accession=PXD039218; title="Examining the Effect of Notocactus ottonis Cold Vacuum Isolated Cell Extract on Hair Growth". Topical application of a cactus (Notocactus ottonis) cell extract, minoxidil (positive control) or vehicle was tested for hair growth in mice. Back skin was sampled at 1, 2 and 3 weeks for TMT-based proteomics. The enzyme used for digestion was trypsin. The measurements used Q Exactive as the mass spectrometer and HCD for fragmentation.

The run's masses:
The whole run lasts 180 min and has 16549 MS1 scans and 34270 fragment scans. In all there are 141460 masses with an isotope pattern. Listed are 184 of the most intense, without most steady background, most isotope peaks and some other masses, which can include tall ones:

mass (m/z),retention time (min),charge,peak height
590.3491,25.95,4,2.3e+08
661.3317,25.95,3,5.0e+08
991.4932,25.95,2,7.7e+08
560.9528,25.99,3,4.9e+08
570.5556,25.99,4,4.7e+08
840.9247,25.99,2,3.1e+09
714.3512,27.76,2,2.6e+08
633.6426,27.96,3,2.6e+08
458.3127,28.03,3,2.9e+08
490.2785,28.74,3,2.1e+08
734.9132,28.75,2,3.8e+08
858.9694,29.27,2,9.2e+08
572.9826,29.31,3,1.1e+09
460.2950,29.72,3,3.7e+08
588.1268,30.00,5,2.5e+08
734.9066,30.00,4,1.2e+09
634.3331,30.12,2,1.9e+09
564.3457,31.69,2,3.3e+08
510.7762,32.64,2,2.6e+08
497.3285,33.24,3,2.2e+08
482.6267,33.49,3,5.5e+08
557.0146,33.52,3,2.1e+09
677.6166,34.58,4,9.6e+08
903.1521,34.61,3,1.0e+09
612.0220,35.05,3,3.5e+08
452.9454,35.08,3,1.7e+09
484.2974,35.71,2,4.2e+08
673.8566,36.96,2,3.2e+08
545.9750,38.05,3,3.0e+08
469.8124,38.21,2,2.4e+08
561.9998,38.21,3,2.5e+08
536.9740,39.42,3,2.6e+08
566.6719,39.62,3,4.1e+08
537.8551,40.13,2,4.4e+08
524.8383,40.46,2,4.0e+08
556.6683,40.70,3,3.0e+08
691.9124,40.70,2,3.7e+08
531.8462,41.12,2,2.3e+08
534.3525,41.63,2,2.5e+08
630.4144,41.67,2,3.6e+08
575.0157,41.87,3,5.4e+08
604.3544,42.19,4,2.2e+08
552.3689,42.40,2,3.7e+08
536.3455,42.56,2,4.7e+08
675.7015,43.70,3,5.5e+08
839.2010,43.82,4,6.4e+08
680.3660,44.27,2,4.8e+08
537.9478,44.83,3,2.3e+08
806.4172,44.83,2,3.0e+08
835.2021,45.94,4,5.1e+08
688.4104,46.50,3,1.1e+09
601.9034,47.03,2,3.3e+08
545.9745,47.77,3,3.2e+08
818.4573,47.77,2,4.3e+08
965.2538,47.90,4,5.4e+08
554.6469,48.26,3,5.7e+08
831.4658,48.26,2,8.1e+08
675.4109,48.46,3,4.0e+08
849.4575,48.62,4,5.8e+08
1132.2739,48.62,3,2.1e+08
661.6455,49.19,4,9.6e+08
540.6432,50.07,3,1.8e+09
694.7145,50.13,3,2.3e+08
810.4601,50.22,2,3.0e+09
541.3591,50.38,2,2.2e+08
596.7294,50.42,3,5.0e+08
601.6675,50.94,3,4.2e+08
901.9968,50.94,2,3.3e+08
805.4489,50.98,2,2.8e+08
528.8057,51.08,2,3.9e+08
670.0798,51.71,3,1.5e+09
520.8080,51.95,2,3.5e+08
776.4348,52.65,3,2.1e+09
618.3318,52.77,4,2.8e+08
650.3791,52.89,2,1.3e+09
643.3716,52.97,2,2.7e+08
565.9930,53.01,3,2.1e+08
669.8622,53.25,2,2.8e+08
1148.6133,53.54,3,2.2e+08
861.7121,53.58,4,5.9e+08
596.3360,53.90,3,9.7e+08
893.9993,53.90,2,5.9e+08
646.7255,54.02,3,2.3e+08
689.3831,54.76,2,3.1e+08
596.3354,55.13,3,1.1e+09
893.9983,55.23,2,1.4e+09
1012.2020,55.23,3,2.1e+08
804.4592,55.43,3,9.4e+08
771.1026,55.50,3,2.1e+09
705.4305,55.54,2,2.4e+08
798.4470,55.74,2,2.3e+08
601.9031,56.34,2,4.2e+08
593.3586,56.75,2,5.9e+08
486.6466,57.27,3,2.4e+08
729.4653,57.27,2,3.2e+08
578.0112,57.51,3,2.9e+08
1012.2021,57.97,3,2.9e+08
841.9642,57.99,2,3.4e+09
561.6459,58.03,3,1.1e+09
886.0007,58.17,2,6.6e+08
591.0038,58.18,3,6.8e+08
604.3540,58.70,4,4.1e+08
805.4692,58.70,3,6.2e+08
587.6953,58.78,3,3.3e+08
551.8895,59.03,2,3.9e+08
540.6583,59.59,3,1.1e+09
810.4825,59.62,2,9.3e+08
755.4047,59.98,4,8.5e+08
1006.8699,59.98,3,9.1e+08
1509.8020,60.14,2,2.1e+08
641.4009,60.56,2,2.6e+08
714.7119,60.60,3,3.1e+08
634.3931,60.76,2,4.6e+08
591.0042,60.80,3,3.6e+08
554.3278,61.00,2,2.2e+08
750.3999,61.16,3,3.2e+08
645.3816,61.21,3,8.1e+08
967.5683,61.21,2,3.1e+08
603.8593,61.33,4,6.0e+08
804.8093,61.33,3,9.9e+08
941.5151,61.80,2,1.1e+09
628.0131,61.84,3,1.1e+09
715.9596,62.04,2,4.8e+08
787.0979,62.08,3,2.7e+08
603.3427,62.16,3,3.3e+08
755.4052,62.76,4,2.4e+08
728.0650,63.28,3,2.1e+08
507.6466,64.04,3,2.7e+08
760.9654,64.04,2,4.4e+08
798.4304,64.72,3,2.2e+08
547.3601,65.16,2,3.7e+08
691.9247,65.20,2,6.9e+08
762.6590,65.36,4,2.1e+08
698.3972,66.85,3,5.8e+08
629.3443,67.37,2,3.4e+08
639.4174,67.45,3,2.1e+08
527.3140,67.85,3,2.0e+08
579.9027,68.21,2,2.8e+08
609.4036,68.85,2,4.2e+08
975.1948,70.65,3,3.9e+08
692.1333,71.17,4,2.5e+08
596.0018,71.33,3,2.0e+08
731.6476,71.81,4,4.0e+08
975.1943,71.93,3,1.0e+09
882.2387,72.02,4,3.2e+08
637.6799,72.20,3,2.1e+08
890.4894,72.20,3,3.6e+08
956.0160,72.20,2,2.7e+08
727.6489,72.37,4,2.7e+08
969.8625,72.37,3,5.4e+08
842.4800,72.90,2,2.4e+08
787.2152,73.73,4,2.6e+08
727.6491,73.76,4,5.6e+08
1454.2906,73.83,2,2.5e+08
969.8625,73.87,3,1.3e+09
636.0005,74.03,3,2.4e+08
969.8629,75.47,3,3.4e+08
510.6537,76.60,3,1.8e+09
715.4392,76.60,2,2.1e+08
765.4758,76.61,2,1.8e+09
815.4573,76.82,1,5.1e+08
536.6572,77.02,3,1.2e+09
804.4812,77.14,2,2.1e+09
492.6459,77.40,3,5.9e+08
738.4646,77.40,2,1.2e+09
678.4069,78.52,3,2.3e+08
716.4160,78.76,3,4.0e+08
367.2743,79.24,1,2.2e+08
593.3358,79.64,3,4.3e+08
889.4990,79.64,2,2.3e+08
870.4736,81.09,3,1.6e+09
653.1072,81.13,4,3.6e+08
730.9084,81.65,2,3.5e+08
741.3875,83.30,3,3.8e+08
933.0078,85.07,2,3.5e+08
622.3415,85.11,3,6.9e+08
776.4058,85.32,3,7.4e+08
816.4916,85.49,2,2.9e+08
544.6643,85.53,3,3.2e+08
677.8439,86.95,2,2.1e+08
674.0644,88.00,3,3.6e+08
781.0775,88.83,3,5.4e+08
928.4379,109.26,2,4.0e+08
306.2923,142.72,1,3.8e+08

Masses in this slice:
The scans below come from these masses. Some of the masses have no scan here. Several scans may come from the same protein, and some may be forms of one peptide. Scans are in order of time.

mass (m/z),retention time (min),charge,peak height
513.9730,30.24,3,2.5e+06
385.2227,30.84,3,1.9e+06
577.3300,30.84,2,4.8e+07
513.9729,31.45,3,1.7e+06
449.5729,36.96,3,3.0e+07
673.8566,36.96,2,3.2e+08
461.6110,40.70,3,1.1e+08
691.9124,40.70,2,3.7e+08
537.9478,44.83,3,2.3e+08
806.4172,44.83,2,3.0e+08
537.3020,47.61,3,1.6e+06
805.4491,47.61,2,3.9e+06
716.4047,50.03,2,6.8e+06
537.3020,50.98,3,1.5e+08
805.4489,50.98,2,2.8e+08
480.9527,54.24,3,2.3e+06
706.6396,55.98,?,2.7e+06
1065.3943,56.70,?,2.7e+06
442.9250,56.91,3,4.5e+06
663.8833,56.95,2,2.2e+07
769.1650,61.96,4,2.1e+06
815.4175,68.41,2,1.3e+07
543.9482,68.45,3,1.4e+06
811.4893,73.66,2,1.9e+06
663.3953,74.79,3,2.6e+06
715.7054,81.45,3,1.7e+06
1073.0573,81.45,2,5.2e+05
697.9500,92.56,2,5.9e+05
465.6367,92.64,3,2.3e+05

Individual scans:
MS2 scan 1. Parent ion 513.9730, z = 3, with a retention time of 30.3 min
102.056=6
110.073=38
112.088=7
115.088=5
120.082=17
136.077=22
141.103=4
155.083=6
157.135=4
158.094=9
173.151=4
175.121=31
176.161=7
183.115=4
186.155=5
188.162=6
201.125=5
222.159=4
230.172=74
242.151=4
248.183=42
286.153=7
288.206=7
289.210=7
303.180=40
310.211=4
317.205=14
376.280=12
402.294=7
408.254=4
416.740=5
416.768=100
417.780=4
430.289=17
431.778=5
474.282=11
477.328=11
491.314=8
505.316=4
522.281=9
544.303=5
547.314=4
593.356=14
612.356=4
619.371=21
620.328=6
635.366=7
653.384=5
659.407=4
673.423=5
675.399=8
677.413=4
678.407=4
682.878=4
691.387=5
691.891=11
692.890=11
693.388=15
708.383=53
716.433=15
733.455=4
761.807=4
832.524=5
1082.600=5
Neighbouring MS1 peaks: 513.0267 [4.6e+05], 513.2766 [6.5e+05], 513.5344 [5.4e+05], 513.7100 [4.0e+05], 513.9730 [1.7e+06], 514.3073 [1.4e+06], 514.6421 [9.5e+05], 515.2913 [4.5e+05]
Match: [TMT6plex]-SLYN[Deamidated]VGGSK[TMT6plex]R
P(correct): 0.99
Source protein: Keratin, type II cytoskeletal 5 (Krt5, Q922U2, Mus musculus) (or a close relative)
Peak assignments:
175.121  y1+
310.211  y3++
733.455  y5+
832.524  y6+
416.768  y6++
474.282  y7++
612.356  y9++
317.205  b1+
430.289  b2+
593.356  b3+
708.383  b4+
158.094  y1-NH3+
659.407  y4-NH3+
716.433  y5-NH3+
408.254  y6-NH3++
289.210  a1+
402.294  a2+
112.088  imm. R-NH3
136.077  imm. Y
230.172  whole tag

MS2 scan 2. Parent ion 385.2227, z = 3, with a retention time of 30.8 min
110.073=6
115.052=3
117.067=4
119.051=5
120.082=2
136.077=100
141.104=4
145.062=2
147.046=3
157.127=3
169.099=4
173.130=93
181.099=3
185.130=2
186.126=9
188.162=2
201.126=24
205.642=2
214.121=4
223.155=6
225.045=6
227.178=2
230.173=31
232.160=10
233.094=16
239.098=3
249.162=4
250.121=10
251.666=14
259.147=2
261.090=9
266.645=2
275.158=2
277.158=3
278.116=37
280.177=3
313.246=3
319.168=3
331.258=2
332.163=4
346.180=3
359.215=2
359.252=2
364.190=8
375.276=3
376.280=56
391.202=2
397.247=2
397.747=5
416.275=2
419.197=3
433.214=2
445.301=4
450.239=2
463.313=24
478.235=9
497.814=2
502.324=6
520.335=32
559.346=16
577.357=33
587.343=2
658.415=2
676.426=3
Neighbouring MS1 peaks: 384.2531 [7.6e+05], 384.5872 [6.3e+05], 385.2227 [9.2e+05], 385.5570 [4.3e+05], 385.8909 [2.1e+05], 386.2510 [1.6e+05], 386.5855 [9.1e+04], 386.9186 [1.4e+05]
Match: SLYNVGGSK[TMT6plex]
P(correct): 0.99
Source protein: Keratin, type II cytoskeletal 5 (Krt5, Q922U2, Mus musculus) (or a close relative)
Peak assignments:
376.280  y1+
463.313  y2+
232.160  y2++
520.335  y3+
577.357  y4+
676.426  y5+
201.126  b2+
364.190  b3+
478.235  b4+
359.252  y1-NH3+
445.301  y2-H2O+
223.155  y2-H2O++
502.324  y3-H2O+
251.666  y3-H2O++
559.346  y4-H2O+
280.177  y4-H2O++
658.415  y5-H2O+
346.180  b3-H2O+
173.130  a2+
450.239  a4+
115.052  internal-GG
117.067  internal-GS-CO
145.062  internal-GS
186.126  internal-NV-CO
214.121  internal-NV
249.162  internal-LY-CO
250.121  internal-YN-CO
277.158  internal-LY
278.116  internal-YN
391.202  internal-LYN
136.077  imm. Y
230.173  whole tag

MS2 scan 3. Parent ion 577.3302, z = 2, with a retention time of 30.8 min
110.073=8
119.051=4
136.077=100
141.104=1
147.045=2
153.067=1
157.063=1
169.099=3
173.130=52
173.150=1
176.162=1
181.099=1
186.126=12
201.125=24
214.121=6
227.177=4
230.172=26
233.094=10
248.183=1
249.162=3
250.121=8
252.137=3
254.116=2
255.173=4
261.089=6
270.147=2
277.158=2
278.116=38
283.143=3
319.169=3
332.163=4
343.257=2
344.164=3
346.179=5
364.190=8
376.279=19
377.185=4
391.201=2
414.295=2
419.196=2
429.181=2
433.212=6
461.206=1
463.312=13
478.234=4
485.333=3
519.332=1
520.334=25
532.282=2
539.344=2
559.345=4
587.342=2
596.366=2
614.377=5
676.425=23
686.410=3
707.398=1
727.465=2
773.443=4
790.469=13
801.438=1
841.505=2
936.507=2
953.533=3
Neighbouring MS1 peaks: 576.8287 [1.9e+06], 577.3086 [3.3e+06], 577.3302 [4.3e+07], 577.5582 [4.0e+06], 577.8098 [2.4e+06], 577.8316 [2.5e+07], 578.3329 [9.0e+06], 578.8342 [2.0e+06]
The same neutral mass as scan 2, at another charge and at about the same time. Recurring here: scan 2's b2+, b3+, b4+, y1+, y2+, y3+ and y5+.
Match: SLYNVGGSK[TMT6plex]
P(correct): 0.99
Source protein: Keratin, type II cytoskeletal 5 (Krt5, Q922U2, Mus musculus) (or a close relative)
Peak assignments:
376.279  y1+
463.312  y2+
520.334  y3+
676.425  y5+
790.469  y6+
953.533  y7+
201.125  b2+
364.190  b3+
478.234  b4+
559.345  y4-H2O+
773.443  y6-NH3+
936.507  y7-NH3+
346.179  b3-H2O+
461.206  b4-NH3+
173.130  a2+
186.126  internal-NV-CO
214.121  internal-NV
249.162  internal-LY-CO
250.121  internal-YN-CO
277.158  internal-LY
278.116  internal-YN
377.185  internal-YNV
391.201  internal-LYN
136.077  imm. Y
230.172  whole tag

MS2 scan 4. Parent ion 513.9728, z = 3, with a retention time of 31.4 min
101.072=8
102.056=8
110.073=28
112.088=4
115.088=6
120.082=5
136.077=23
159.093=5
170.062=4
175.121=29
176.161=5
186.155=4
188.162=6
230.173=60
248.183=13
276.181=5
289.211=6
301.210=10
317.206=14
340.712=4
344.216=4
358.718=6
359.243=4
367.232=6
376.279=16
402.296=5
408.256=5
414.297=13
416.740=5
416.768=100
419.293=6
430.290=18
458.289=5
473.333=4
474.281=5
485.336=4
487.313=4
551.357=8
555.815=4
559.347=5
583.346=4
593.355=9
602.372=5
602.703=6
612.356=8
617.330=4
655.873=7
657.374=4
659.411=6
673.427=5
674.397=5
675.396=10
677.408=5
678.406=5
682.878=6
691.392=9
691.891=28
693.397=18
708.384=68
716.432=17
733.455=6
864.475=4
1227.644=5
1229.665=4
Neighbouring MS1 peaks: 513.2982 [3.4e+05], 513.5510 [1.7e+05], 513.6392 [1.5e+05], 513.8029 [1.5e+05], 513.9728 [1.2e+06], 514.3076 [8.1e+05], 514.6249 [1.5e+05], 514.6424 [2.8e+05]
The same precursor as scan 1. The peaks in common include scan 1's b2+, b3+, b4+, y1+, y5+, y6++, y7++ and y9++.
Match: [TMT6plex]-SLYN[Deamidated]VGGSK[TMT6plex]R
P(correct): 0.99
Source protein: Keratin, type II cytoskeletal 5 (Krt5, Q922U2, Mus musculus) (or a close relative)
Peak assignments:
175.121  y1+
733.455  y5+
367.232  y5++
416.768  y6++
474.281  y7++
555.815  y8++
612.356  y9++
317.206  b1+
430.290  b2+
593.355  b3+
708.384  b4+
864.475  b6+
659.411  y4-NH3+
716.432  y5-NH3+
358.718  y5-NH3++
408.256  y6-NH3++
674.397  b9-H2O++
289.211  a1+
402.296  a2+
559.347  internal-GGSK[TMT6plex]
112.088  imm. R-NH3
136.077  imm. Y
230.173  whole tag

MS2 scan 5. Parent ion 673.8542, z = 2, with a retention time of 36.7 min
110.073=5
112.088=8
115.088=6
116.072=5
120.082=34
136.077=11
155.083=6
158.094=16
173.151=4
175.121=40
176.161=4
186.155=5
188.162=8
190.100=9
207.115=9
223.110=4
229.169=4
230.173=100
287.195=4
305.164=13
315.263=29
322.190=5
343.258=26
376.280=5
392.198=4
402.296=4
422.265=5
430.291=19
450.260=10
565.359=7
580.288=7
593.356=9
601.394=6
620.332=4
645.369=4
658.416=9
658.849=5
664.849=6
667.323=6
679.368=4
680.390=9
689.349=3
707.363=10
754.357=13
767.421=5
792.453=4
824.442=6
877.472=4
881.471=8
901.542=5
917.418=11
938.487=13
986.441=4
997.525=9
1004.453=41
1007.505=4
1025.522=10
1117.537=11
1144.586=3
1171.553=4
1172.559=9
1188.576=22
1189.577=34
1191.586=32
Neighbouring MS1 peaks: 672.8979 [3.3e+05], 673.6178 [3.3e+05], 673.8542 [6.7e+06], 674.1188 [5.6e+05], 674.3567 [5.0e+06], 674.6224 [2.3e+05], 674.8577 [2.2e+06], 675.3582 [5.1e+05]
Match: [TMT6plex]-ISYSSGGGSFR
P(correct): 0.99
Source protein: Keratin, type II cytoskeletal 5 (Krt5, Q922U2, Mus musculus) (or a close relative)
Peak assignments:
175.121  y1+
322.190  y2+
580.288  y6+
667.323  y7+
754.357  y8+
917.418  y9+
1004.453  y10+
343.258  b1+
430.291  b2+
593.356  b3+
680.390  b4+
767.421  b5+
824.442  b6+
881.471  b7+
938.487  b8+
1025.522  b9+
158.094  y1-NH3+
305.164  y2-NH3+
392.198  y3-NH3+
986.441  y10-H2O+
1007.505  b9-H2O+
315.263  a1+
402.296  a2+
565.359  a3+
997.525  a9+
664.849  precursor-H2O++
112.088  imm. R-NH3
120.082  imm. F
136.077  imm. Y
230.173  whole tag

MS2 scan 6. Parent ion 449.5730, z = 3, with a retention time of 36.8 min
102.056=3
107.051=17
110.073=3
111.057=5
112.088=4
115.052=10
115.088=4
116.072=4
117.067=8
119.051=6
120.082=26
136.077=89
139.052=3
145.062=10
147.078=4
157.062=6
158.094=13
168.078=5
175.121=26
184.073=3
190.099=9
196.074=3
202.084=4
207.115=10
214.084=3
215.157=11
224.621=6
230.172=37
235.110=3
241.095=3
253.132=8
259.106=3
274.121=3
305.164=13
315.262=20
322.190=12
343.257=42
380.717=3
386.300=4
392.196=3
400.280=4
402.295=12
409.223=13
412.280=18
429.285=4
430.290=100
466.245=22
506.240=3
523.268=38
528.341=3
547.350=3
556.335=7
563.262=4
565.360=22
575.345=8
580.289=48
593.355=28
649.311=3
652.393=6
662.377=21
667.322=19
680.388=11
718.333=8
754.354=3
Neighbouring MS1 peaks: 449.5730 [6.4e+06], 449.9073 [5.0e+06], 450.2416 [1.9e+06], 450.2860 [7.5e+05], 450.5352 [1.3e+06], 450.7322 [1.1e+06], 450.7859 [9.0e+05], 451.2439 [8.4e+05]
The same neutral mass as scan 5, at another charge and at about the same time. Shared peaks include scan 5's b2+, b3+, b4+, y1+, y2+, y6+, y7+ and y8+.
Match: [TMT6plex]-ISYSSGGGSFR
P(correct): 0.99
Source protein: Keratin, type II cytoskeletal 5 (Krt5, Q922U2, Mus musculus) (or a close relative)
Peak assignments:
175.121  y1+
322.190  y2+
409.223  y3+
466.245  y4+
523.268  y5+
580.289  y6+
667.322  y7+
754.354  y8+
343.257  b1+
430.290  b2+
593.355  b3+
680.388  b4+
158.094  y1-NH3+
305.164  y2-NH3+
392.196  y3-NH3+
224.621  y4-H2O++
506.240  y5-NH3+
253.132  y5-H2O++
563.262  y6-NH3+
649.311  y7-H2O+
412.280  b2-H2O+
575.345  b3-H2O+
662.377  b4-H2O+
315.262  a1+
402.295  a2+
565.360  a3+
652.393  a4+
115.052  internal-GG
117.067  internal-SG-CO
145.062  internal-SG
184.073  internal-SGG-H2O
202.084  internal-SGG
207.115  internal-SF-CO
235.110  internal-SF
259.106  internal-SGGG
112.088  imm. R-NH3
120.082  imm. F
136.077  imm. Y
230.172  whole tag

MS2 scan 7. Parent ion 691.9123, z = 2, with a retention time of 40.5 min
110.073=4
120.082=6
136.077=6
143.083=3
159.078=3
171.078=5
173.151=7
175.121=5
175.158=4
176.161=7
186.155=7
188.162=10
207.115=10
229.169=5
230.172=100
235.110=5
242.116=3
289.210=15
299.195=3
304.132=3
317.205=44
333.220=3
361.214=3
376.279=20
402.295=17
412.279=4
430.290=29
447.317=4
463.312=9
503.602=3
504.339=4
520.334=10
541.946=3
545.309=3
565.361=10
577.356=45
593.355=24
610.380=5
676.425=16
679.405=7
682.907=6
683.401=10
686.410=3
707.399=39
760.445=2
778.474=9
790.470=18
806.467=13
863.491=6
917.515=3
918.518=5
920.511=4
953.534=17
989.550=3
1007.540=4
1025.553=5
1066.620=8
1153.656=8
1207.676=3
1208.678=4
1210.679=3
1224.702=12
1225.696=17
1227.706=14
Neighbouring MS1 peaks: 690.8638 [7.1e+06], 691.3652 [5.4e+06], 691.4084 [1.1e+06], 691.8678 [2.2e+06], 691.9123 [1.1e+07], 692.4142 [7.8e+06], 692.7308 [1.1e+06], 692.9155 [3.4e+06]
Against scan 2, this peptide measures about 229.16 Da heavier. Shared peaks include scan 2's y1+, y2+, y3+, y4+ and y5+. Shifted by that mass: that scan's b2+ to 430.290, b3+ to 593.355, b4+ to 707.399.
Match: [TMT6plex]-SLYNVGGSK[TMT6plex]
P(correct): 0.99
Source protein: Keratin, type II cytoskeletal 5 (Krt5, Q922U2, Mus musculus) (or a close relative)
Peak assignments:
376.279  y1+
463.312  y2+
520.334  y3+
577.356  y4+
676.425  y5+
790.470  y6+
953.534  y7+
1066.620  y8+
317.205  b1+
430.290  b2+
593.355  b3+
707.399  b4+
806.467  b5+
863.491  b6+
920.511  b7+
1007.540  b8+
412.279  b2-H2O+
289.210  a1+
402.295  a2+
565.361  a3+
679.405  a4+
778.474  a5+
682.907  precursor-H2O++
683.401  precursor-NH3++
136.077  imm. Y
230.172  whole tag

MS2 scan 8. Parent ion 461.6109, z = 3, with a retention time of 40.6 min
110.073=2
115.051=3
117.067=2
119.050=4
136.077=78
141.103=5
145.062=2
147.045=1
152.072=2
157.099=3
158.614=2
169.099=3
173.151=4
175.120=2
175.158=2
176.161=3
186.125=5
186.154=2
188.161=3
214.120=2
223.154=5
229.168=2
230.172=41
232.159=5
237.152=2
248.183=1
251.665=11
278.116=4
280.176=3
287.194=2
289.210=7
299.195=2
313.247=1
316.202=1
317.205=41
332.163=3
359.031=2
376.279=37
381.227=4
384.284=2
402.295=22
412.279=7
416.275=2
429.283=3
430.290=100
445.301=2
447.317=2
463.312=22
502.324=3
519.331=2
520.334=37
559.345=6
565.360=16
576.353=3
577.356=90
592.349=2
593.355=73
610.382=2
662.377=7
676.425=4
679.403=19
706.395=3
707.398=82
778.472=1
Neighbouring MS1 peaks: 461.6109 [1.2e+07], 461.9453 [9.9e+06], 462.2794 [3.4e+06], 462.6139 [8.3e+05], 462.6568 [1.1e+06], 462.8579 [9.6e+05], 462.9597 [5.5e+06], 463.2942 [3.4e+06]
Same neutral mass as scan 7, at another charge and at about the same time. The peaks in common include scan 7's b2+, b3+, b4+, y1+, y2+, y3+, y4+ and y5+.
Match: [TMT6plex]-SLYNVGGSK[TMT6plex]
P(correct): 0.99
Source protein: Keratin, type II cytoskeletal 5 (Krt5, Q922U2, Mus musculus) (or a close relative)
Peak assignments:
376.279  y1+
463.312  y2+
232.159  y2++
520.334  y3+
577.356  y4+
676.425  y5+
317.205  b1+
430.290  b2+
593.355  b3+
707.398  b4+
445.301  y2-H2O+
223.154  y2-H2O++
502.324  y3-H2O+
251.665  y3-H2O++
559.345  y4-H2O+
280.176  y4-H2O++
412.279  b2-H2O+
289.210  a1+
402.295  a2+
565.360  a3+
679.403  a4+
115.051  internal-GG
117.067  internal-GS-CO
145.062  internal-GS
157.099  internal-VG
186.125  internal-NV-CO
214.120  internal-NV
278.116  internal-YN
136.077  imm. Y
230.172  whole tag

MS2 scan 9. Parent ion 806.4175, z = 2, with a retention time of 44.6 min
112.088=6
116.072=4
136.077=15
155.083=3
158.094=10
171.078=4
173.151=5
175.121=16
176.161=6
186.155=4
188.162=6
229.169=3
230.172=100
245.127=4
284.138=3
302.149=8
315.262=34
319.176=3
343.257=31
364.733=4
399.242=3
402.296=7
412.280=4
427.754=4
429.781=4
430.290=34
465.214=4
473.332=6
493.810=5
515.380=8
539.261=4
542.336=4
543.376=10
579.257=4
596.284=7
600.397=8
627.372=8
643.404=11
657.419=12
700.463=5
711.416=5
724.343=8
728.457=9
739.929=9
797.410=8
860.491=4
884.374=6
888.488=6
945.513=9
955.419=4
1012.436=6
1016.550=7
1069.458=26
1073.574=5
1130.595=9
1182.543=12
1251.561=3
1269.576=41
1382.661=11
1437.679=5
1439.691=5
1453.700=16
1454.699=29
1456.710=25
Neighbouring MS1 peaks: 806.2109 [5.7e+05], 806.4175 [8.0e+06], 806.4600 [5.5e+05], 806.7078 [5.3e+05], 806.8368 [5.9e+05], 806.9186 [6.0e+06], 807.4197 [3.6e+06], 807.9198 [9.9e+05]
Match: [TMT6plex]-ISLGGAC[Carbamidomethyl]GAGGYGSR
P(correct): 0.99
Source protein: Keratin, type II cytoskeletal 5 (Krt5, Q922U2, Mus musculus) (or a close relative)
Peak assignments:
175.121  y1+
319.176  y3+
539.261  y5+
596.284  y6+
724.343  y8+
884.374  y9+
955.419  y10+
1012.436  y11+
1069.458  y12+
1182.543  y13+
1269.576  y14+
343.257  b1+
430.290  b2+
543.376  b3+
600.397  b4+
657.419  b5+
728.457  b6+
888.488  b7+
945.513  b8+
1016.550  b9+
1073.574  b10+
1130.595  b11+
158.094  y1-NH3+
245.127  y2-NH3+
302.149  y3-NH3+
465.214  y4-NH3+
579.257  y6-NH3+
1251.561  y14-H2O+
412.280  b2-H2O+
315.262  a1+
402.296  a2+
515.380  a3+
700.463  a6+
860.491  a7+
797.410  precursor-H2O++
112.088  imm. R-NH3
136.077  imm. Y
230.172  whole tag

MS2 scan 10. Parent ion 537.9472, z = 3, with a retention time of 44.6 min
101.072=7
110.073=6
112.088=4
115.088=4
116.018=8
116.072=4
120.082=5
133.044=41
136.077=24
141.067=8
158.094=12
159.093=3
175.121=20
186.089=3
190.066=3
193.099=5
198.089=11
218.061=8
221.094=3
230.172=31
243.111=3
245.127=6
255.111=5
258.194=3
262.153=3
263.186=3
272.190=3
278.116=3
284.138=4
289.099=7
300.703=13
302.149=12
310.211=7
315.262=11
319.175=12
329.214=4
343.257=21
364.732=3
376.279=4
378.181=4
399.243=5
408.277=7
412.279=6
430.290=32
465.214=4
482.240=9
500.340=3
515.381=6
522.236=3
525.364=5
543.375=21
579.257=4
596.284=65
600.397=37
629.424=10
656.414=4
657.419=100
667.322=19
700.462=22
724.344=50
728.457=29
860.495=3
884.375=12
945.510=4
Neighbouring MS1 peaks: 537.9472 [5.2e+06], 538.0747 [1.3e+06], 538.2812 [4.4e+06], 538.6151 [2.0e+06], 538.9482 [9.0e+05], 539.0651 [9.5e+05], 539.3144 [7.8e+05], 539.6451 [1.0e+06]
The same neutral mass as scan 9, in a different charge state and at about the same time. Shared peaks include that scan's b5+, b6+, b8+, y1+, y3+, y6+, y8+ and y9+.
Match: [TMT6plex]-ISLGGAC[Carbamidomethyl]GAGGYGSR
P(correct): 0.99
Source protein: Keratin, type II cytoskeletal 5 (Krt5, Q922U2, Mus musculus) (or a close relative)
Peak assignments:
175.121  y1+
262.153  y2+
319.175  y3+
482.240  y4+
596.284  y6+
667.322  y7+
724.344  y8+
884.375  y9+
343.257  b1+
430.290  b2+
543.375  b3+
600.397  b4+
657.419  b5+
728.457  b6+
945.510  b8+
158.094  y1-NH3+
245.127  y2-NH3+
302.149  y3-NH3+
465.214  y4-NH3+
522.236  y5-NH3+
579.257  y6-NH3+
412.279  b2-H2O+
525.364  b3-H2O+
315.262  a1+
515.381  a3+
629.424  a5+
700.462  a6+
186.089  internal-GGA
190.066  internal-C[Carbamidomethyl]G-CO
193.099  internal-GY-CO
218.061  internal-C[Carbamidomethyl]G
221.094  internal-GY
243.111  internal-GAGG
278.116  internal-GGY
289.099  internal-GAC[Carbamidomethyl]
112.088  imm. R-NH3
133.044  imm. C(cam)
136.077  imm. Y
230.172  whole tag

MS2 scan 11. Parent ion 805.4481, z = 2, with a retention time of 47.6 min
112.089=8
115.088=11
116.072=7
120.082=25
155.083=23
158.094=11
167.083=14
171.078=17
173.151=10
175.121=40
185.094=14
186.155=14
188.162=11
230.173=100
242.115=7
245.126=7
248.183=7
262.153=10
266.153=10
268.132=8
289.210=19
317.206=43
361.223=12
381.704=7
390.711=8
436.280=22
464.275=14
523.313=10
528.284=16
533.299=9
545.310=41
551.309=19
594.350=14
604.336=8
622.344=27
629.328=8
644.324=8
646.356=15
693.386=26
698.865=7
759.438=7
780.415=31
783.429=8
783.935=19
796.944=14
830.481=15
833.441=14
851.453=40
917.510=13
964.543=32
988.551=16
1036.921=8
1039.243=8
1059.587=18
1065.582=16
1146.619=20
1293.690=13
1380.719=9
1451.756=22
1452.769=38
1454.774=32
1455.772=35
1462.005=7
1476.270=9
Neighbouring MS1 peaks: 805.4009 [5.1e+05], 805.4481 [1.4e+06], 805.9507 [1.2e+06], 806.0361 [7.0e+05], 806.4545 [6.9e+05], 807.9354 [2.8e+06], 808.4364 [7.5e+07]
Match: [TMT6plex]-SFSAASAITPSVSR
P(correct): 0.99
Source protein: Keratin, type II cytoskeletal 5 (Krt5, Q922U2, Mus musculus) (or a close relative)
Peak assignments:
175.121  y1+
262.153  y2+
361.223  y3+
545.310  y5+
646.356  y6+
759.438  y7+
830.481  y8+
917.510  y9+
988.551  y10+
1059.587  y11+
1146.619  y12+
1293.690  y13+
317.206  b1+
464.275  b2+
551.309  b3+
622.344  b4+
693.386  b5+
780.415  b6+
851.453  b7+
964.543  b8+
1065.582  b9+
158.094  y1-NH3+
245.126  y2-NH3+
528.284  y5-NH3+
629.328  y6-NH3+
533.299  b3-H2O+
604.336  b4-H2O+
833.441  b7-H2O+
289.210  a1+
436.280  a2+
523.313  a3+
594.350  a4+
167.083  internal-PS-H2O
185.094  internal-PS
112.089  imm. R-NH3
120.082  imm. F
230.173  whole tag

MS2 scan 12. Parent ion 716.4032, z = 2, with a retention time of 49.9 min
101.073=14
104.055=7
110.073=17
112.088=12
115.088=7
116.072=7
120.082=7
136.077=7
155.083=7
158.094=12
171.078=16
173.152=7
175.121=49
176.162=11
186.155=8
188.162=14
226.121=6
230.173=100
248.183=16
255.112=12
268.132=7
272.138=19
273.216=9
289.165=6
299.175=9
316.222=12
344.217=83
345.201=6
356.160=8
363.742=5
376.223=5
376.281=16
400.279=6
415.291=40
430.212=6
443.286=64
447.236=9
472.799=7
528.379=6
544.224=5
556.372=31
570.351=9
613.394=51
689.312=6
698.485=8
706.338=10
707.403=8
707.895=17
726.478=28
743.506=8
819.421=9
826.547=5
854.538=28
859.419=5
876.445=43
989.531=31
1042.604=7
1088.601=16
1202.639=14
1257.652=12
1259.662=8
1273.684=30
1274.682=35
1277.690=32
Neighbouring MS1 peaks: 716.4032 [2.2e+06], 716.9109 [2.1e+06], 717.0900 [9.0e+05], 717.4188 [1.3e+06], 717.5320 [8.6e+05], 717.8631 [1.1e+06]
Match: [TMT6plex]-NVIGLQMGTNR
P(correct): 0.90
Source protein: Transgelin-2 (Tagln2, Q9WVA4, Mus musculus)
Peak assignments:
175.121  y1+
289.165  y2+
447.236  y4+
706.338  y6+
819.421  y7+
876.445  y8+
989.531  y9+
1088.601  y10+
344.217  b1+
443.286  b2+
556.372  b3+
613.394  b4+
726.478  b5+
854.538  b6+
1042.604  b8+
158.094  y1-NH3+
272.138  y2-NH3+
430.212  y4-NH3+
689.312  y6-NH3+
859.419  y8-NH3+
316.222  a1+
415.291  a2+
528.379  a3+
698.485  a5+
826.547  a6+
707.403  precursor-H2O++
707.895  precursor-NH3++
299.175  internal-GLQ
101.073  imm. Q
104.055  imm. M
112.088  imm. R-NH3
230.173  whole tag

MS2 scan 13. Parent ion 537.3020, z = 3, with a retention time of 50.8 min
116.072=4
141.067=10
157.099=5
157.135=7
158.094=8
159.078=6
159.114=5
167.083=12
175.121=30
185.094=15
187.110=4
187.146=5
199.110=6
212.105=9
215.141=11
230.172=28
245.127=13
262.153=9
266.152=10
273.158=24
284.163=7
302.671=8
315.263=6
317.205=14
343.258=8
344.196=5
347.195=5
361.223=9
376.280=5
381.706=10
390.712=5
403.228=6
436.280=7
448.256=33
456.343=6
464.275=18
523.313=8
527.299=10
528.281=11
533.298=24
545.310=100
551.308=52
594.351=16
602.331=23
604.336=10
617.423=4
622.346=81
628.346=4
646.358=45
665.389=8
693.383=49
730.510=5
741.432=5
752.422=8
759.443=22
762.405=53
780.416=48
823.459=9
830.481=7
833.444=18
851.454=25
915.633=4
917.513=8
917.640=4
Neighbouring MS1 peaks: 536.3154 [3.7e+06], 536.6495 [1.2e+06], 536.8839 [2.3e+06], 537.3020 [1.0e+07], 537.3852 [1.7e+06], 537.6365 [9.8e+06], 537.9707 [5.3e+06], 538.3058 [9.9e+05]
Same neutral mass as scan 11, at another charge, but 3 min later. The peaks in common include scan 11's y1+, y2+, y3+, y5+, y6+, y7+, y8+ and y9+.
Match: [TMT6plex]-SFSAASAITPSVSR
P(correct): 0.99
Source protein: Keratin, type II cytoskeletal 5 (Krt5, Q922U2, Mus musculus) (or a close relative)
Peak assignments:
175.121  y1+
262.153  y2+
361.223  y3+
448.256  y4+
545.310  y5+
273.158  y5++
646.358  y6+
759.443  y7+
830.481  y8+
917.513  y9+
317.205  b1+
464.275  b2+
551.308  b3+
622.346  b4+
693.383  b5+
780.416  b6+
851.454  b7+
158.094  y1-NH3+
245.127  y2-NH3+
344.196  y3-NH3+
527.299  y5-H2O+
528.281  y5-NH3+
628.346  y6-H2O+
741.432  y7-H2O+
533.298  b3-H2O+
604.336  b4-H2O+
762.405  b6-H2O+
833.444  b7-H2O+
436.280  a2+
523.313  a3+
594.351  a4+
665.389  a5+
752.422  a6+
823.459  a7+
141.067  internal-SA-H2O
157.099  internal-PS-CO
159.078  internal-SA
159.114  internal-SV-CO
167.083  internal-PS-H2O
185.094  internal-PS
187.110  internal-SV
187.146  internal-IT-CO
199.110  internal-TP
215.141  internal-IT
266.152  internal-PSV-H2O
284.163  internal-PSV
230.172  whole tag

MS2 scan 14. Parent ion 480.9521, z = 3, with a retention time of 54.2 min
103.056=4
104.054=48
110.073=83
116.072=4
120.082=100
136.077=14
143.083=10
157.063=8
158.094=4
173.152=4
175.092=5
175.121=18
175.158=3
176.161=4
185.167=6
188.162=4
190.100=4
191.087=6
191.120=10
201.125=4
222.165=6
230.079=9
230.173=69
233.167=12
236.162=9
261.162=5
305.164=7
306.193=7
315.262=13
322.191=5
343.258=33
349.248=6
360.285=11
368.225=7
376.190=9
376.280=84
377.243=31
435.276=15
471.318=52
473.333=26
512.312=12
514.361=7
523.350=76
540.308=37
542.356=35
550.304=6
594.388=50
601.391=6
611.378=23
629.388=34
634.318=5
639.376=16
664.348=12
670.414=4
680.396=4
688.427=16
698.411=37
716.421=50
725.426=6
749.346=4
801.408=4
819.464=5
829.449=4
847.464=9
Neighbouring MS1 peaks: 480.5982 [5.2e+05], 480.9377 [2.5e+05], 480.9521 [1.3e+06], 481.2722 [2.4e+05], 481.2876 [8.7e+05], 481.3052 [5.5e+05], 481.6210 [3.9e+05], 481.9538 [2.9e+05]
Match: [TMT6plex]-IQASSMAFK[TMT6plex]
P(correct): 0.99
Source protein: Transgelin-2 (Tagln2, Q9WVA4, Mus musculus)
Peak assignments:
376.280  y1+
523.350  y2+
594.388  y3+
725.426  y4+
343.258  b1+
471.318  b2+
542.356  b3+
629.388  b4+
716.421  b5+
847.464  b6+
611.378  b4-H2O+
698.411  b5-H2O+
829.449  b6-H2O+
315.262  a1+
514.361  a3+
601.391  a4+
688.427  a5+
819.464  a6+
104.054  imm. M
120.082  imm. F
230.173  whole tag

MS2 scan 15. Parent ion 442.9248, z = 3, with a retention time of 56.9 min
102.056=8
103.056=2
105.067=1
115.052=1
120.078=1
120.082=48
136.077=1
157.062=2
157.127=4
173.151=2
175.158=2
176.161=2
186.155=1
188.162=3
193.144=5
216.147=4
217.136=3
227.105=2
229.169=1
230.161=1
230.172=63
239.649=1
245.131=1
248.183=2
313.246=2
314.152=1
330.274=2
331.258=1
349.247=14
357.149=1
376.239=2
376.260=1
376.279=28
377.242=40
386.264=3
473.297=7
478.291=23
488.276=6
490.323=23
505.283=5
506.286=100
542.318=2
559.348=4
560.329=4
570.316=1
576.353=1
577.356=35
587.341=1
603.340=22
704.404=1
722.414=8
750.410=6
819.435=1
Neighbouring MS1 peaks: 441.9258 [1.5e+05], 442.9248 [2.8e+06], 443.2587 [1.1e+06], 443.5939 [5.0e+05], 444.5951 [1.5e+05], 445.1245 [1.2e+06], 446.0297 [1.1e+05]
Match: [TMT6plex]-FEPFSNK[TMT6plex]
P(correct): 0.99
Source protein: Calreticulin (Calr, P14211, Mus musculus)
Peak assignments:
376.279  y1+
490.323  y2+
577.356  y3+
377.242  b1+
506.286  b2+
603.340  b3+
750.410  b4+
473.297  y2-NH3+
559.348  y3-H2O+
560.329  y3-NH3+
488.276  b2-H2O+
819.435  b5-H2O+
349.247  a1+
478.291  a2+
722.414  a4+
217.136  internal-PF-CO
227.105  internal-EP
245.131  internal-PF
102.056  imm. E
120.082  imm. F
230.172  whole tag

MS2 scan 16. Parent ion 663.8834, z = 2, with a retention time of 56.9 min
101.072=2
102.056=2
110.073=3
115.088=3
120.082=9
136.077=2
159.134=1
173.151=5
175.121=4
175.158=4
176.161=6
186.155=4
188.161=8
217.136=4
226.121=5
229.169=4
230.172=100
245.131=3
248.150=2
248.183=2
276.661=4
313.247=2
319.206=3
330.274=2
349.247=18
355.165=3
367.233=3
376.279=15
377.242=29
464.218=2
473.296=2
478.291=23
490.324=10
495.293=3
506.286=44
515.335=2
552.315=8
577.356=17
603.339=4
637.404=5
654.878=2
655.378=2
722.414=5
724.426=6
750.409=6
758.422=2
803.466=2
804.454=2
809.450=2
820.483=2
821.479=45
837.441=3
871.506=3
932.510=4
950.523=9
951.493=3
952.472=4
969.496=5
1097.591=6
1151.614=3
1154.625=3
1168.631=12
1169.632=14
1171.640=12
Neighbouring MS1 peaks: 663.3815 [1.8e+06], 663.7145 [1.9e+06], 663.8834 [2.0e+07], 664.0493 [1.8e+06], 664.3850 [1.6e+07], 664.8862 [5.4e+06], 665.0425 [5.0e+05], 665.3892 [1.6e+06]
Same neutral mass as scan 15, in a different charge state and at about the same time. Shared peaks include scan 15's b1+, b2+, b3+, b4+, y1+, y2+ and y3+.
Match: [TMT6plex]-FEPFSNK[TMT6plex]
P(correct): 0.99
Source protein: Calreticulin (Calr, P14211, Mus musculus)
Peak assignments:
376.279  y1+
490.324  y2+
577.356  y3+
724.426  y4+
821.479  y5+
950.523  y6+
377.242  b1+
506.286  b2+
603.339  b3+
750.409  b4+
837.441  b5+
951.493  b6+
473.296  y2-NH3+
803.466  y5-H2O+
804.454  y5-NH3+
932.510  y6-H2O+
349.247  a1+
478.291  a2+
722.414  a4+
809.450  a5+
654.878  precursor-H2O++
217.136  internal-PF-CO
245.131  internal-PF
102.056  imm. E
120.082  imm. F
230.172  whole tag
655.378  precursor-H2O++ isotope
Probably mixed in: [TMT6plex]-HQGLPQEVLNENLLR, 3+, precursor 663.71. Ions: y1+ 175.121, b2+ 495.293, y4+ 515.335, b3+ 552.315, y6+ 758.422, y7+ 871.506

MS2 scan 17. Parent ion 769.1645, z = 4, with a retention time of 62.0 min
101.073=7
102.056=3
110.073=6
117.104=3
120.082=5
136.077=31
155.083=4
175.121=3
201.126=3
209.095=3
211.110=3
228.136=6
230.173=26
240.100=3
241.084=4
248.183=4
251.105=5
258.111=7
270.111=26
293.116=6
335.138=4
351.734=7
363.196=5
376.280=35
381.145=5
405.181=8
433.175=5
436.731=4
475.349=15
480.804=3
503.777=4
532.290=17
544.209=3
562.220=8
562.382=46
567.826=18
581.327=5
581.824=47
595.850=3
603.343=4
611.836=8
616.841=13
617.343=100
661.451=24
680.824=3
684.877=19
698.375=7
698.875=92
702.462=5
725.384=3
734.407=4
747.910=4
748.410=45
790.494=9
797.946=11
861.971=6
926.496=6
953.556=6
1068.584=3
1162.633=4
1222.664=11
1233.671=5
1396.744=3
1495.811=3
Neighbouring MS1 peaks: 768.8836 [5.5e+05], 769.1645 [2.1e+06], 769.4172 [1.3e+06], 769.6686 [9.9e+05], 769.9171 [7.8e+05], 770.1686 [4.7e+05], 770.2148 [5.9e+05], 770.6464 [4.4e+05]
Match: [TMT6plex]-K[TMT6plex]DGSC[Carbamidomethyl]GVAYVVQEPGDYEVSVK[TMT6plex]
P(correct): 0.99
Source protein: Filamin-A (Flna, Q8BTM8, Mus musculus)
Peak assignments:
376.280  y1+
475.349  y2+
562.382  y3+
661.451  y4+
790.494  y5+
953.556  y6+
1068.584  y7+
1222.664  y9+
611.836  y9++
702.462  b2+
351.734  b2++
503.777  b5++
532.290  b6++
1162.633  b7+
581.824  b7++
1233.671  b8+
617.343  b8++
1396.744  b9+
698.875  b9++
1495.811  b10+
748.410  b10++
797.946  b11++
861.971  b12++
926.496  b13++
155.083  internal-PG
228.136  internal-VQ
240.100  internal-QE-H2O
258.111  internal-QE
270.111  internal-PGD
293.116  internal-YE
433.175  internal-PGDY
562.220  internal-PGDYE
101.073  imm. Q
102.056  imm. E
136.077  imm. Y
230.173  whole tag

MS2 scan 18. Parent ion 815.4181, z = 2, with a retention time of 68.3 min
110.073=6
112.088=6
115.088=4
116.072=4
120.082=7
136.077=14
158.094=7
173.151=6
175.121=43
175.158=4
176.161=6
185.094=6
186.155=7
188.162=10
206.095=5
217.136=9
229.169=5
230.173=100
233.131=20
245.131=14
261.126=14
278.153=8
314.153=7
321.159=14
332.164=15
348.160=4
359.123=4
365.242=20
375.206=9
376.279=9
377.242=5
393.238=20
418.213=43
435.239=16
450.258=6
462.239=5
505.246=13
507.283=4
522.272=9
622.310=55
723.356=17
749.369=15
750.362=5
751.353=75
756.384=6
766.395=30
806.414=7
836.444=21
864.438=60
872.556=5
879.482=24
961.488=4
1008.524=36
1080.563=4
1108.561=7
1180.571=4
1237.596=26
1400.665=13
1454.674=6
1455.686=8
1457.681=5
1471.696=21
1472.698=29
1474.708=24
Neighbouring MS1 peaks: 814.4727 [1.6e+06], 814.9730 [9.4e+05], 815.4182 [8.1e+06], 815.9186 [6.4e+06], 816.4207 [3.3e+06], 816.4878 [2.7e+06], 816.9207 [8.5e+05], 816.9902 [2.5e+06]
Match: [TMT6plex]-YGGDEIPFSPYR
P(correct): 0.99
Source protein: Filamin-A (Flna, Q8BTM8, Mus musculus)
Peak assignments:
175.121  y1+
435.239  y3+
522.272  y4+
766.395  y6+
879.482  y7+
1008.524  y8+
1180.571  y10+
1237.596  y11+
393.238  b1+
450.258  b2+
507.283  b3+
622.310  b4+
751.353  b5+
864.438  b6+
961.488  b7+
1108.561  b8+
158.094  y1-NH3+
321.159  y2-NH3+
418.213  y3-NH3+
505.246  y4-NH3+
749.369  y6-NH3+
365.242  a1+
723.356  a5+
836.444  a6+
1080.563  a8+
806.414  precursor-H2O++
185.094  internal-SP
217.136  internal-PF-CO
233.131  internal-PY-CO
245.131  internal-PF
261.126  internal-PY
314.153  internal-PFS-H2O
332.164  internal-PFS
348.160  internal-SPY
359.123  internal-GGDE
112.088  imm. R-NH3
120.082  imm. F
136.077  imm. Y
230.173  whole tag

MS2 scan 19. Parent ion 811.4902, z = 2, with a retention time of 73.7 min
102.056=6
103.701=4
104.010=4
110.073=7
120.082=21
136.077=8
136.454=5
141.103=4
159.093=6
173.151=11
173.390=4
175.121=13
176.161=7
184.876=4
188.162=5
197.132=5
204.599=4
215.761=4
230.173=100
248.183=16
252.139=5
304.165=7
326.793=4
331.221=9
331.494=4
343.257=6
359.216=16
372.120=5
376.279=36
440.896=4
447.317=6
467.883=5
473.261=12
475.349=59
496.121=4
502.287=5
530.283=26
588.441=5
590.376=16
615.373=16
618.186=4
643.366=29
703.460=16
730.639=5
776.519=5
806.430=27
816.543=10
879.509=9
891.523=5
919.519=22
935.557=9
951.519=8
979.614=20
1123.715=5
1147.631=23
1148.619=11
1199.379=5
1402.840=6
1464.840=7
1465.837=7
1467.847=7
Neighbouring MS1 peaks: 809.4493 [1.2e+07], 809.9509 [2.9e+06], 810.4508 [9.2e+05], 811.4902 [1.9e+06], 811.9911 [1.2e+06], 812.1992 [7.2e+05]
Match: [TMT6plex]-ENGIYLIDVK[TMT6plex]
P(correct): 0.99
Source protein: Filamin-A (Flna, Q8BTM8, Mus musculus)
Peak assignments:
376.279  y1+
475.349  y2+
590.376  y3+
703.460  y4+
816.543  y5+
979.614  y6+
359.216  b1+
473.261  b2+
530.283  b3+
643.366  b4+
806.430  b5+
919.519  b6+
1147.631  b8+
331.221  a1+
502.287  a3+
615.373  a4+
891.523  a6+
102.056  imm. E
136.077  imm. Y
230.173  whole tag

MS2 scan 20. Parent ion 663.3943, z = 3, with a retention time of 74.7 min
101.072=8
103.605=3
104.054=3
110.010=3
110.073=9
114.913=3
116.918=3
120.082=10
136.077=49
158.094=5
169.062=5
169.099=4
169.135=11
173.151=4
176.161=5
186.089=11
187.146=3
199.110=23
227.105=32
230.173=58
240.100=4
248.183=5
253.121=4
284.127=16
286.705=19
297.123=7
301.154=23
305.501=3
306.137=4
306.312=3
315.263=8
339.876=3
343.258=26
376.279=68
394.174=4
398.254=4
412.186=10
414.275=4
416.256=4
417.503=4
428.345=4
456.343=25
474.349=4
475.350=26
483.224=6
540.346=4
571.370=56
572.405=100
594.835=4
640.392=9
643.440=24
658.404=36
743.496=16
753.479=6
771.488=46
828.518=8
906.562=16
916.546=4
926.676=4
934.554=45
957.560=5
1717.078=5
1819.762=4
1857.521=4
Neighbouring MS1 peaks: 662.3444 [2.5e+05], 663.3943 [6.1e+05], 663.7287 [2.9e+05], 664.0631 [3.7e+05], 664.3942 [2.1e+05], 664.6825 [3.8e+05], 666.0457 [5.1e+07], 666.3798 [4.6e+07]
Match: [TMT6plex]-LIN[Deamidated]SLYPEGQAPVK[TMT6plex]
P(correct): 0.85
Next best: [TMT6plex]-LIN[Deamidated]SLYPEQGAPVK[TMT6plex] [0.15]
Source protein: Transgelin-2 (Tagln2, Q9WVA4, Mus musculus)
Peak assignments, assuming the first:
376.279  y1+
475.350  y2+
572.405  y3+
286.705  y3++
643.440  y4+
828.518  y6+
957.560  y7+
343.258  b1+
456.343  b2+
571.370  b3+
658.404  b4+
771.488  b5+
934.554  b6+
640.392  b4-H2O+
753.479  b5-H2O+
916.546  b6-H2O+
315.263  a1+
428.345  a2+
743.496  a5+
906.562  a6+
158.094  internal-GQ-CO
169.099  internal-AP
186.089  internal-GQ
199.110  internal-PE-CO
227.105  internal-PE
284.127  internal-PEG
412.186  internal-PEGQ
483.224  internal-PEGQA
101.072  imm. Q
136.077  imm. Y
230.173  whole tag

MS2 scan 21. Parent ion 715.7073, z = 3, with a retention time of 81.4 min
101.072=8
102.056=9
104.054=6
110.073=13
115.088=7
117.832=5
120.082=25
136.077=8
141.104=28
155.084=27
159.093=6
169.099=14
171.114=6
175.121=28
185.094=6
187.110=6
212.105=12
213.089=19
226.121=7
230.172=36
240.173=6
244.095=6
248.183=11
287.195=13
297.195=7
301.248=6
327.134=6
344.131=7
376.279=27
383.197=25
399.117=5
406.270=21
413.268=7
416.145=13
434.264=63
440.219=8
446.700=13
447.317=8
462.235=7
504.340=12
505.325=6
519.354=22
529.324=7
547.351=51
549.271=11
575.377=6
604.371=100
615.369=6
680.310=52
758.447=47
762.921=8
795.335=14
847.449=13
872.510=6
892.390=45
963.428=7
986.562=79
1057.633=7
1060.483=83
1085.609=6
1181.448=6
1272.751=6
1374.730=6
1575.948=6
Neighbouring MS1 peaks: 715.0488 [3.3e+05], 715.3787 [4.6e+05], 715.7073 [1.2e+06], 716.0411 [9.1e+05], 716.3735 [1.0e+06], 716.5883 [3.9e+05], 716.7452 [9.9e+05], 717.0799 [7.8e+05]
Match: [TMT6plex]-GFIGPGIDVPAPDMSTGER
P(correct): 0.99
Source protein: Glutamate dehydrogenase 1, mitochondrial (Glud1, P26443, Mus musculus)
Peak assignments:
175.121  y1+
462.235  y4+
549.271  y5+
680.310  y6+
795.335  y7+
892.390  y8+
446.700  y8++
963.428  y9+
1060.483  y10+
287.195  b1+
434.264  b2+
547.351  b3+
604.371  b4+
758.447  b6+
986.562  b8+
406.270  a2+
519.354  a3+
141.104  internal-PA-CO
155.084  internal-GP
169.099  internal-PA
171.114  internal-IG
185.094  internal-PD-CO
212.105  internal-GPG
213.089  internal-PD
344.131  internal-PDM
383.197  internal-PGID
102.056  imm. E
104.054  imm. M
120.082  imm. F
230.172  whole tag

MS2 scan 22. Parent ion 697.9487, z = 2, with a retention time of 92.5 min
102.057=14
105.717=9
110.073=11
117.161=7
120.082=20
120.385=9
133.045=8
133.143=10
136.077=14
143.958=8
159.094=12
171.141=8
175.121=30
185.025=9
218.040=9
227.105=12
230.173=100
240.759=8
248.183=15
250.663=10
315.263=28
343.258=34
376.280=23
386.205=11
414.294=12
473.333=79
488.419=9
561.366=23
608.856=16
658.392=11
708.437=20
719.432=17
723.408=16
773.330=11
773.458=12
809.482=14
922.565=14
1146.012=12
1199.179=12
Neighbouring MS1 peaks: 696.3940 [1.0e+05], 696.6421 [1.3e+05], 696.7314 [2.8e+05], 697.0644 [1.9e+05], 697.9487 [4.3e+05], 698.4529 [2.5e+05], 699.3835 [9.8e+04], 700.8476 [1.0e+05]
Match: [TMT6plex]-IAFFTLPK[TMT6plex]
P(correct): 0.99
Source protein: Regulator of nonsense transcripts 1 (Upf1, Q9EPU0, Mus musculus)
Peak assignments:
376.280  y1+
473.333  y2+
343.258  b1+
414.294  b2+
561.366  b3+
708.437  b4+
809.482  b5+
922.565  b6+
315.263  a1+
120.082  imm. F
230.173  whole tag

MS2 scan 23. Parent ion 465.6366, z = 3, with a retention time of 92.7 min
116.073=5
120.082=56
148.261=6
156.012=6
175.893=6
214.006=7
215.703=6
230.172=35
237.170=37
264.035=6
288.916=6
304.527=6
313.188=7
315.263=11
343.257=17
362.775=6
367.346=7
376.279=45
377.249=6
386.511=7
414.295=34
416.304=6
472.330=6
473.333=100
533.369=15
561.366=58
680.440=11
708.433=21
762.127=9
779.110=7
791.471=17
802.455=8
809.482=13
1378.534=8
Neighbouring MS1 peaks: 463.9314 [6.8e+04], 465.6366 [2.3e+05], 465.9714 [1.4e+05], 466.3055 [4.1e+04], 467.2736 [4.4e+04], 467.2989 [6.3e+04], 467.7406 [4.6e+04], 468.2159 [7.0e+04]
The same neutral mass as scan 22, in a different charge state and at about the same time. Recurring here: that scan's b1+, b2+, b3+, b4+, b5+, y1+ and y2+.
Match: [TMT6plex]-IAFFTLPK[TMT6plex]
P(correct): 0.99
Source protein: Regulator of nonsense transcripts 1 (Upf1, Q9EPU0, Mus musculus)
Peak assignments:
376.279  y1+
473.333  y2+
237.170  y2++
343.257  b1+
414.295  b2+
561.366  b3+
708.433  b4+
809.482  b5+
791.471  b5-H2O+
315.263  a1+
533.369  a3+
680.440  a4+
120.082  imm. F
230.172  whole tag

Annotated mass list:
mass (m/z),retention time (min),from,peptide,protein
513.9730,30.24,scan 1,[TMT6plex]-SLYN[Deamidated]VGGSK[TMT6plex]R,Krt5 (or a close relative)
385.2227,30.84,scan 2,SLYNVGGSK[TMT6plex],Krt5 (or a close relative)
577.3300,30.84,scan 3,SLYNVGGSK[TMT6plex],Krt5 (or a close relative)
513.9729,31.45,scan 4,[TMT6plex]-SLYN[Deamidated]VGGSK[TMT6plex]R,Krt5 (or a close relative)
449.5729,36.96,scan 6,[TMT6plex]-ISYSSGGGSFR,Krt5 (or a close relative)
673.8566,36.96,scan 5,[TMT6plex]-ISYSSGGGSFR,Krt5 (or a close relative)
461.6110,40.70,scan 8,[TMT6plex]-SLYNVGGSK[TMT6plex],Krt5 (or a close relative)
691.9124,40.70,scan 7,[TMT6plex]-SLYNVGGSK[TMT6plex],Krt5 (or a close relative)
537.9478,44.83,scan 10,[TMT6plex]-ISLGGAC[Carbamidomethyl]GAGGYGSR,Krt5 (or a close relative)
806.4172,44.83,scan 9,[TMT6plex]-ISLGGAC[Carbamidomethyl]GAGGYGSR,Krt5 (or a close relative)
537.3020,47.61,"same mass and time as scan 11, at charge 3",[TMT6plex]-SFSAASAITPSVSR,Krt5 (or a close relative)
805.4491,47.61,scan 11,[TMT6plex]-SFSAASAITPSVSR,Krt5 (or a close relative)
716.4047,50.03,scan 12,[TMT6plex]-NVIGLQMGTNR,Tagln2
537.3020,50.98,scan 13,[TMT6plex]-SFSAASAITPSVSR,Krt5 (or a close relative)
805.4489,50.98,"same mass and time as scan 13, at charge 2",[TMT6plex]-SFSAASAITPSVSR,Krt5 (or a close relative)
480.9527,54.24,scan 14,[TMT6plex]-IQASSMAFK[TMT6plex],Tagln2
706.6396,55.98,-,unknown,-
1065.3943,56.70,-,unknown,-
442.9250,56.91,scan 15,[TMT6plex]-FEPFSNK[TMT6plex],Calr
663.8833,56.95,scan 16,[TMT6plex]-FEPFSNK[TMT6plex],Calr
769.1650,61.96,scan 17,[TMT6plex]-K[TMT6plex]DGSC[Carbamidomethyl]GVAYVVQEPGDYEVSVK[TMT6plex],Flna
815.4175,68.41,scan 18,[TMT6plex]-YGGDEIPFSPYR,Flna
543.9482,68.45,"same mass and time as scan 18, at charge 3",[TMT6plex]-YGGDEIPFSPYR,Flna
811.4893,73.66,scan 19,[TMT6plex]-ENGIYLIDVK[TMT6plex],Flna
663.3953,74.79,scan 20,[TMT6plex]-LIN[Deamidated]SLYPEGQAPVK[TMT6plex],Tagln2
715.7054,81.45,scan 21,[TMT6plex]-GFIGPGIDVPAPDMSTGER,Glud1
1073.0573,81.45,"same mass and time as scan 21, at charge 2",[TMT6plex]-GFIGPGIDVPAPDMSTGER,Glud1
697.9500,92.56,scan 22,[TMT6plex]-IAFFTLPK[TMT6plex],Upf1
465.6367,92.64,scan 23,[TMT6plex]-IAFFTLPK[TMT6plex],Upf1

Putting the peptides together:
- Scans 1, 2, 3, 4, 5, 6, 7, 8, 9, 10, 11 and 13: 5 peptides of Keratin, type II cytoskeletal 5 (Krt5, Q922U2, Mus musculus). These scans cover residues 16-29 and 46-81 of its 580 residues.
- Scans 12, 14 and 20: 3 peptides of Transgelin-2 (Tagln2, Q9WVA4, Mus musculus). These scans cover residues 65-78, 80-88 and 172-182 of its 199 residues.
- Scans 17, 18 and 19: 3 peptides of Filamin-A (Flna, Q8BTM8, Mus musculus). These scans cover residues 1622-1633, 2289-2310 and 2396-2405 of its 2647 residues.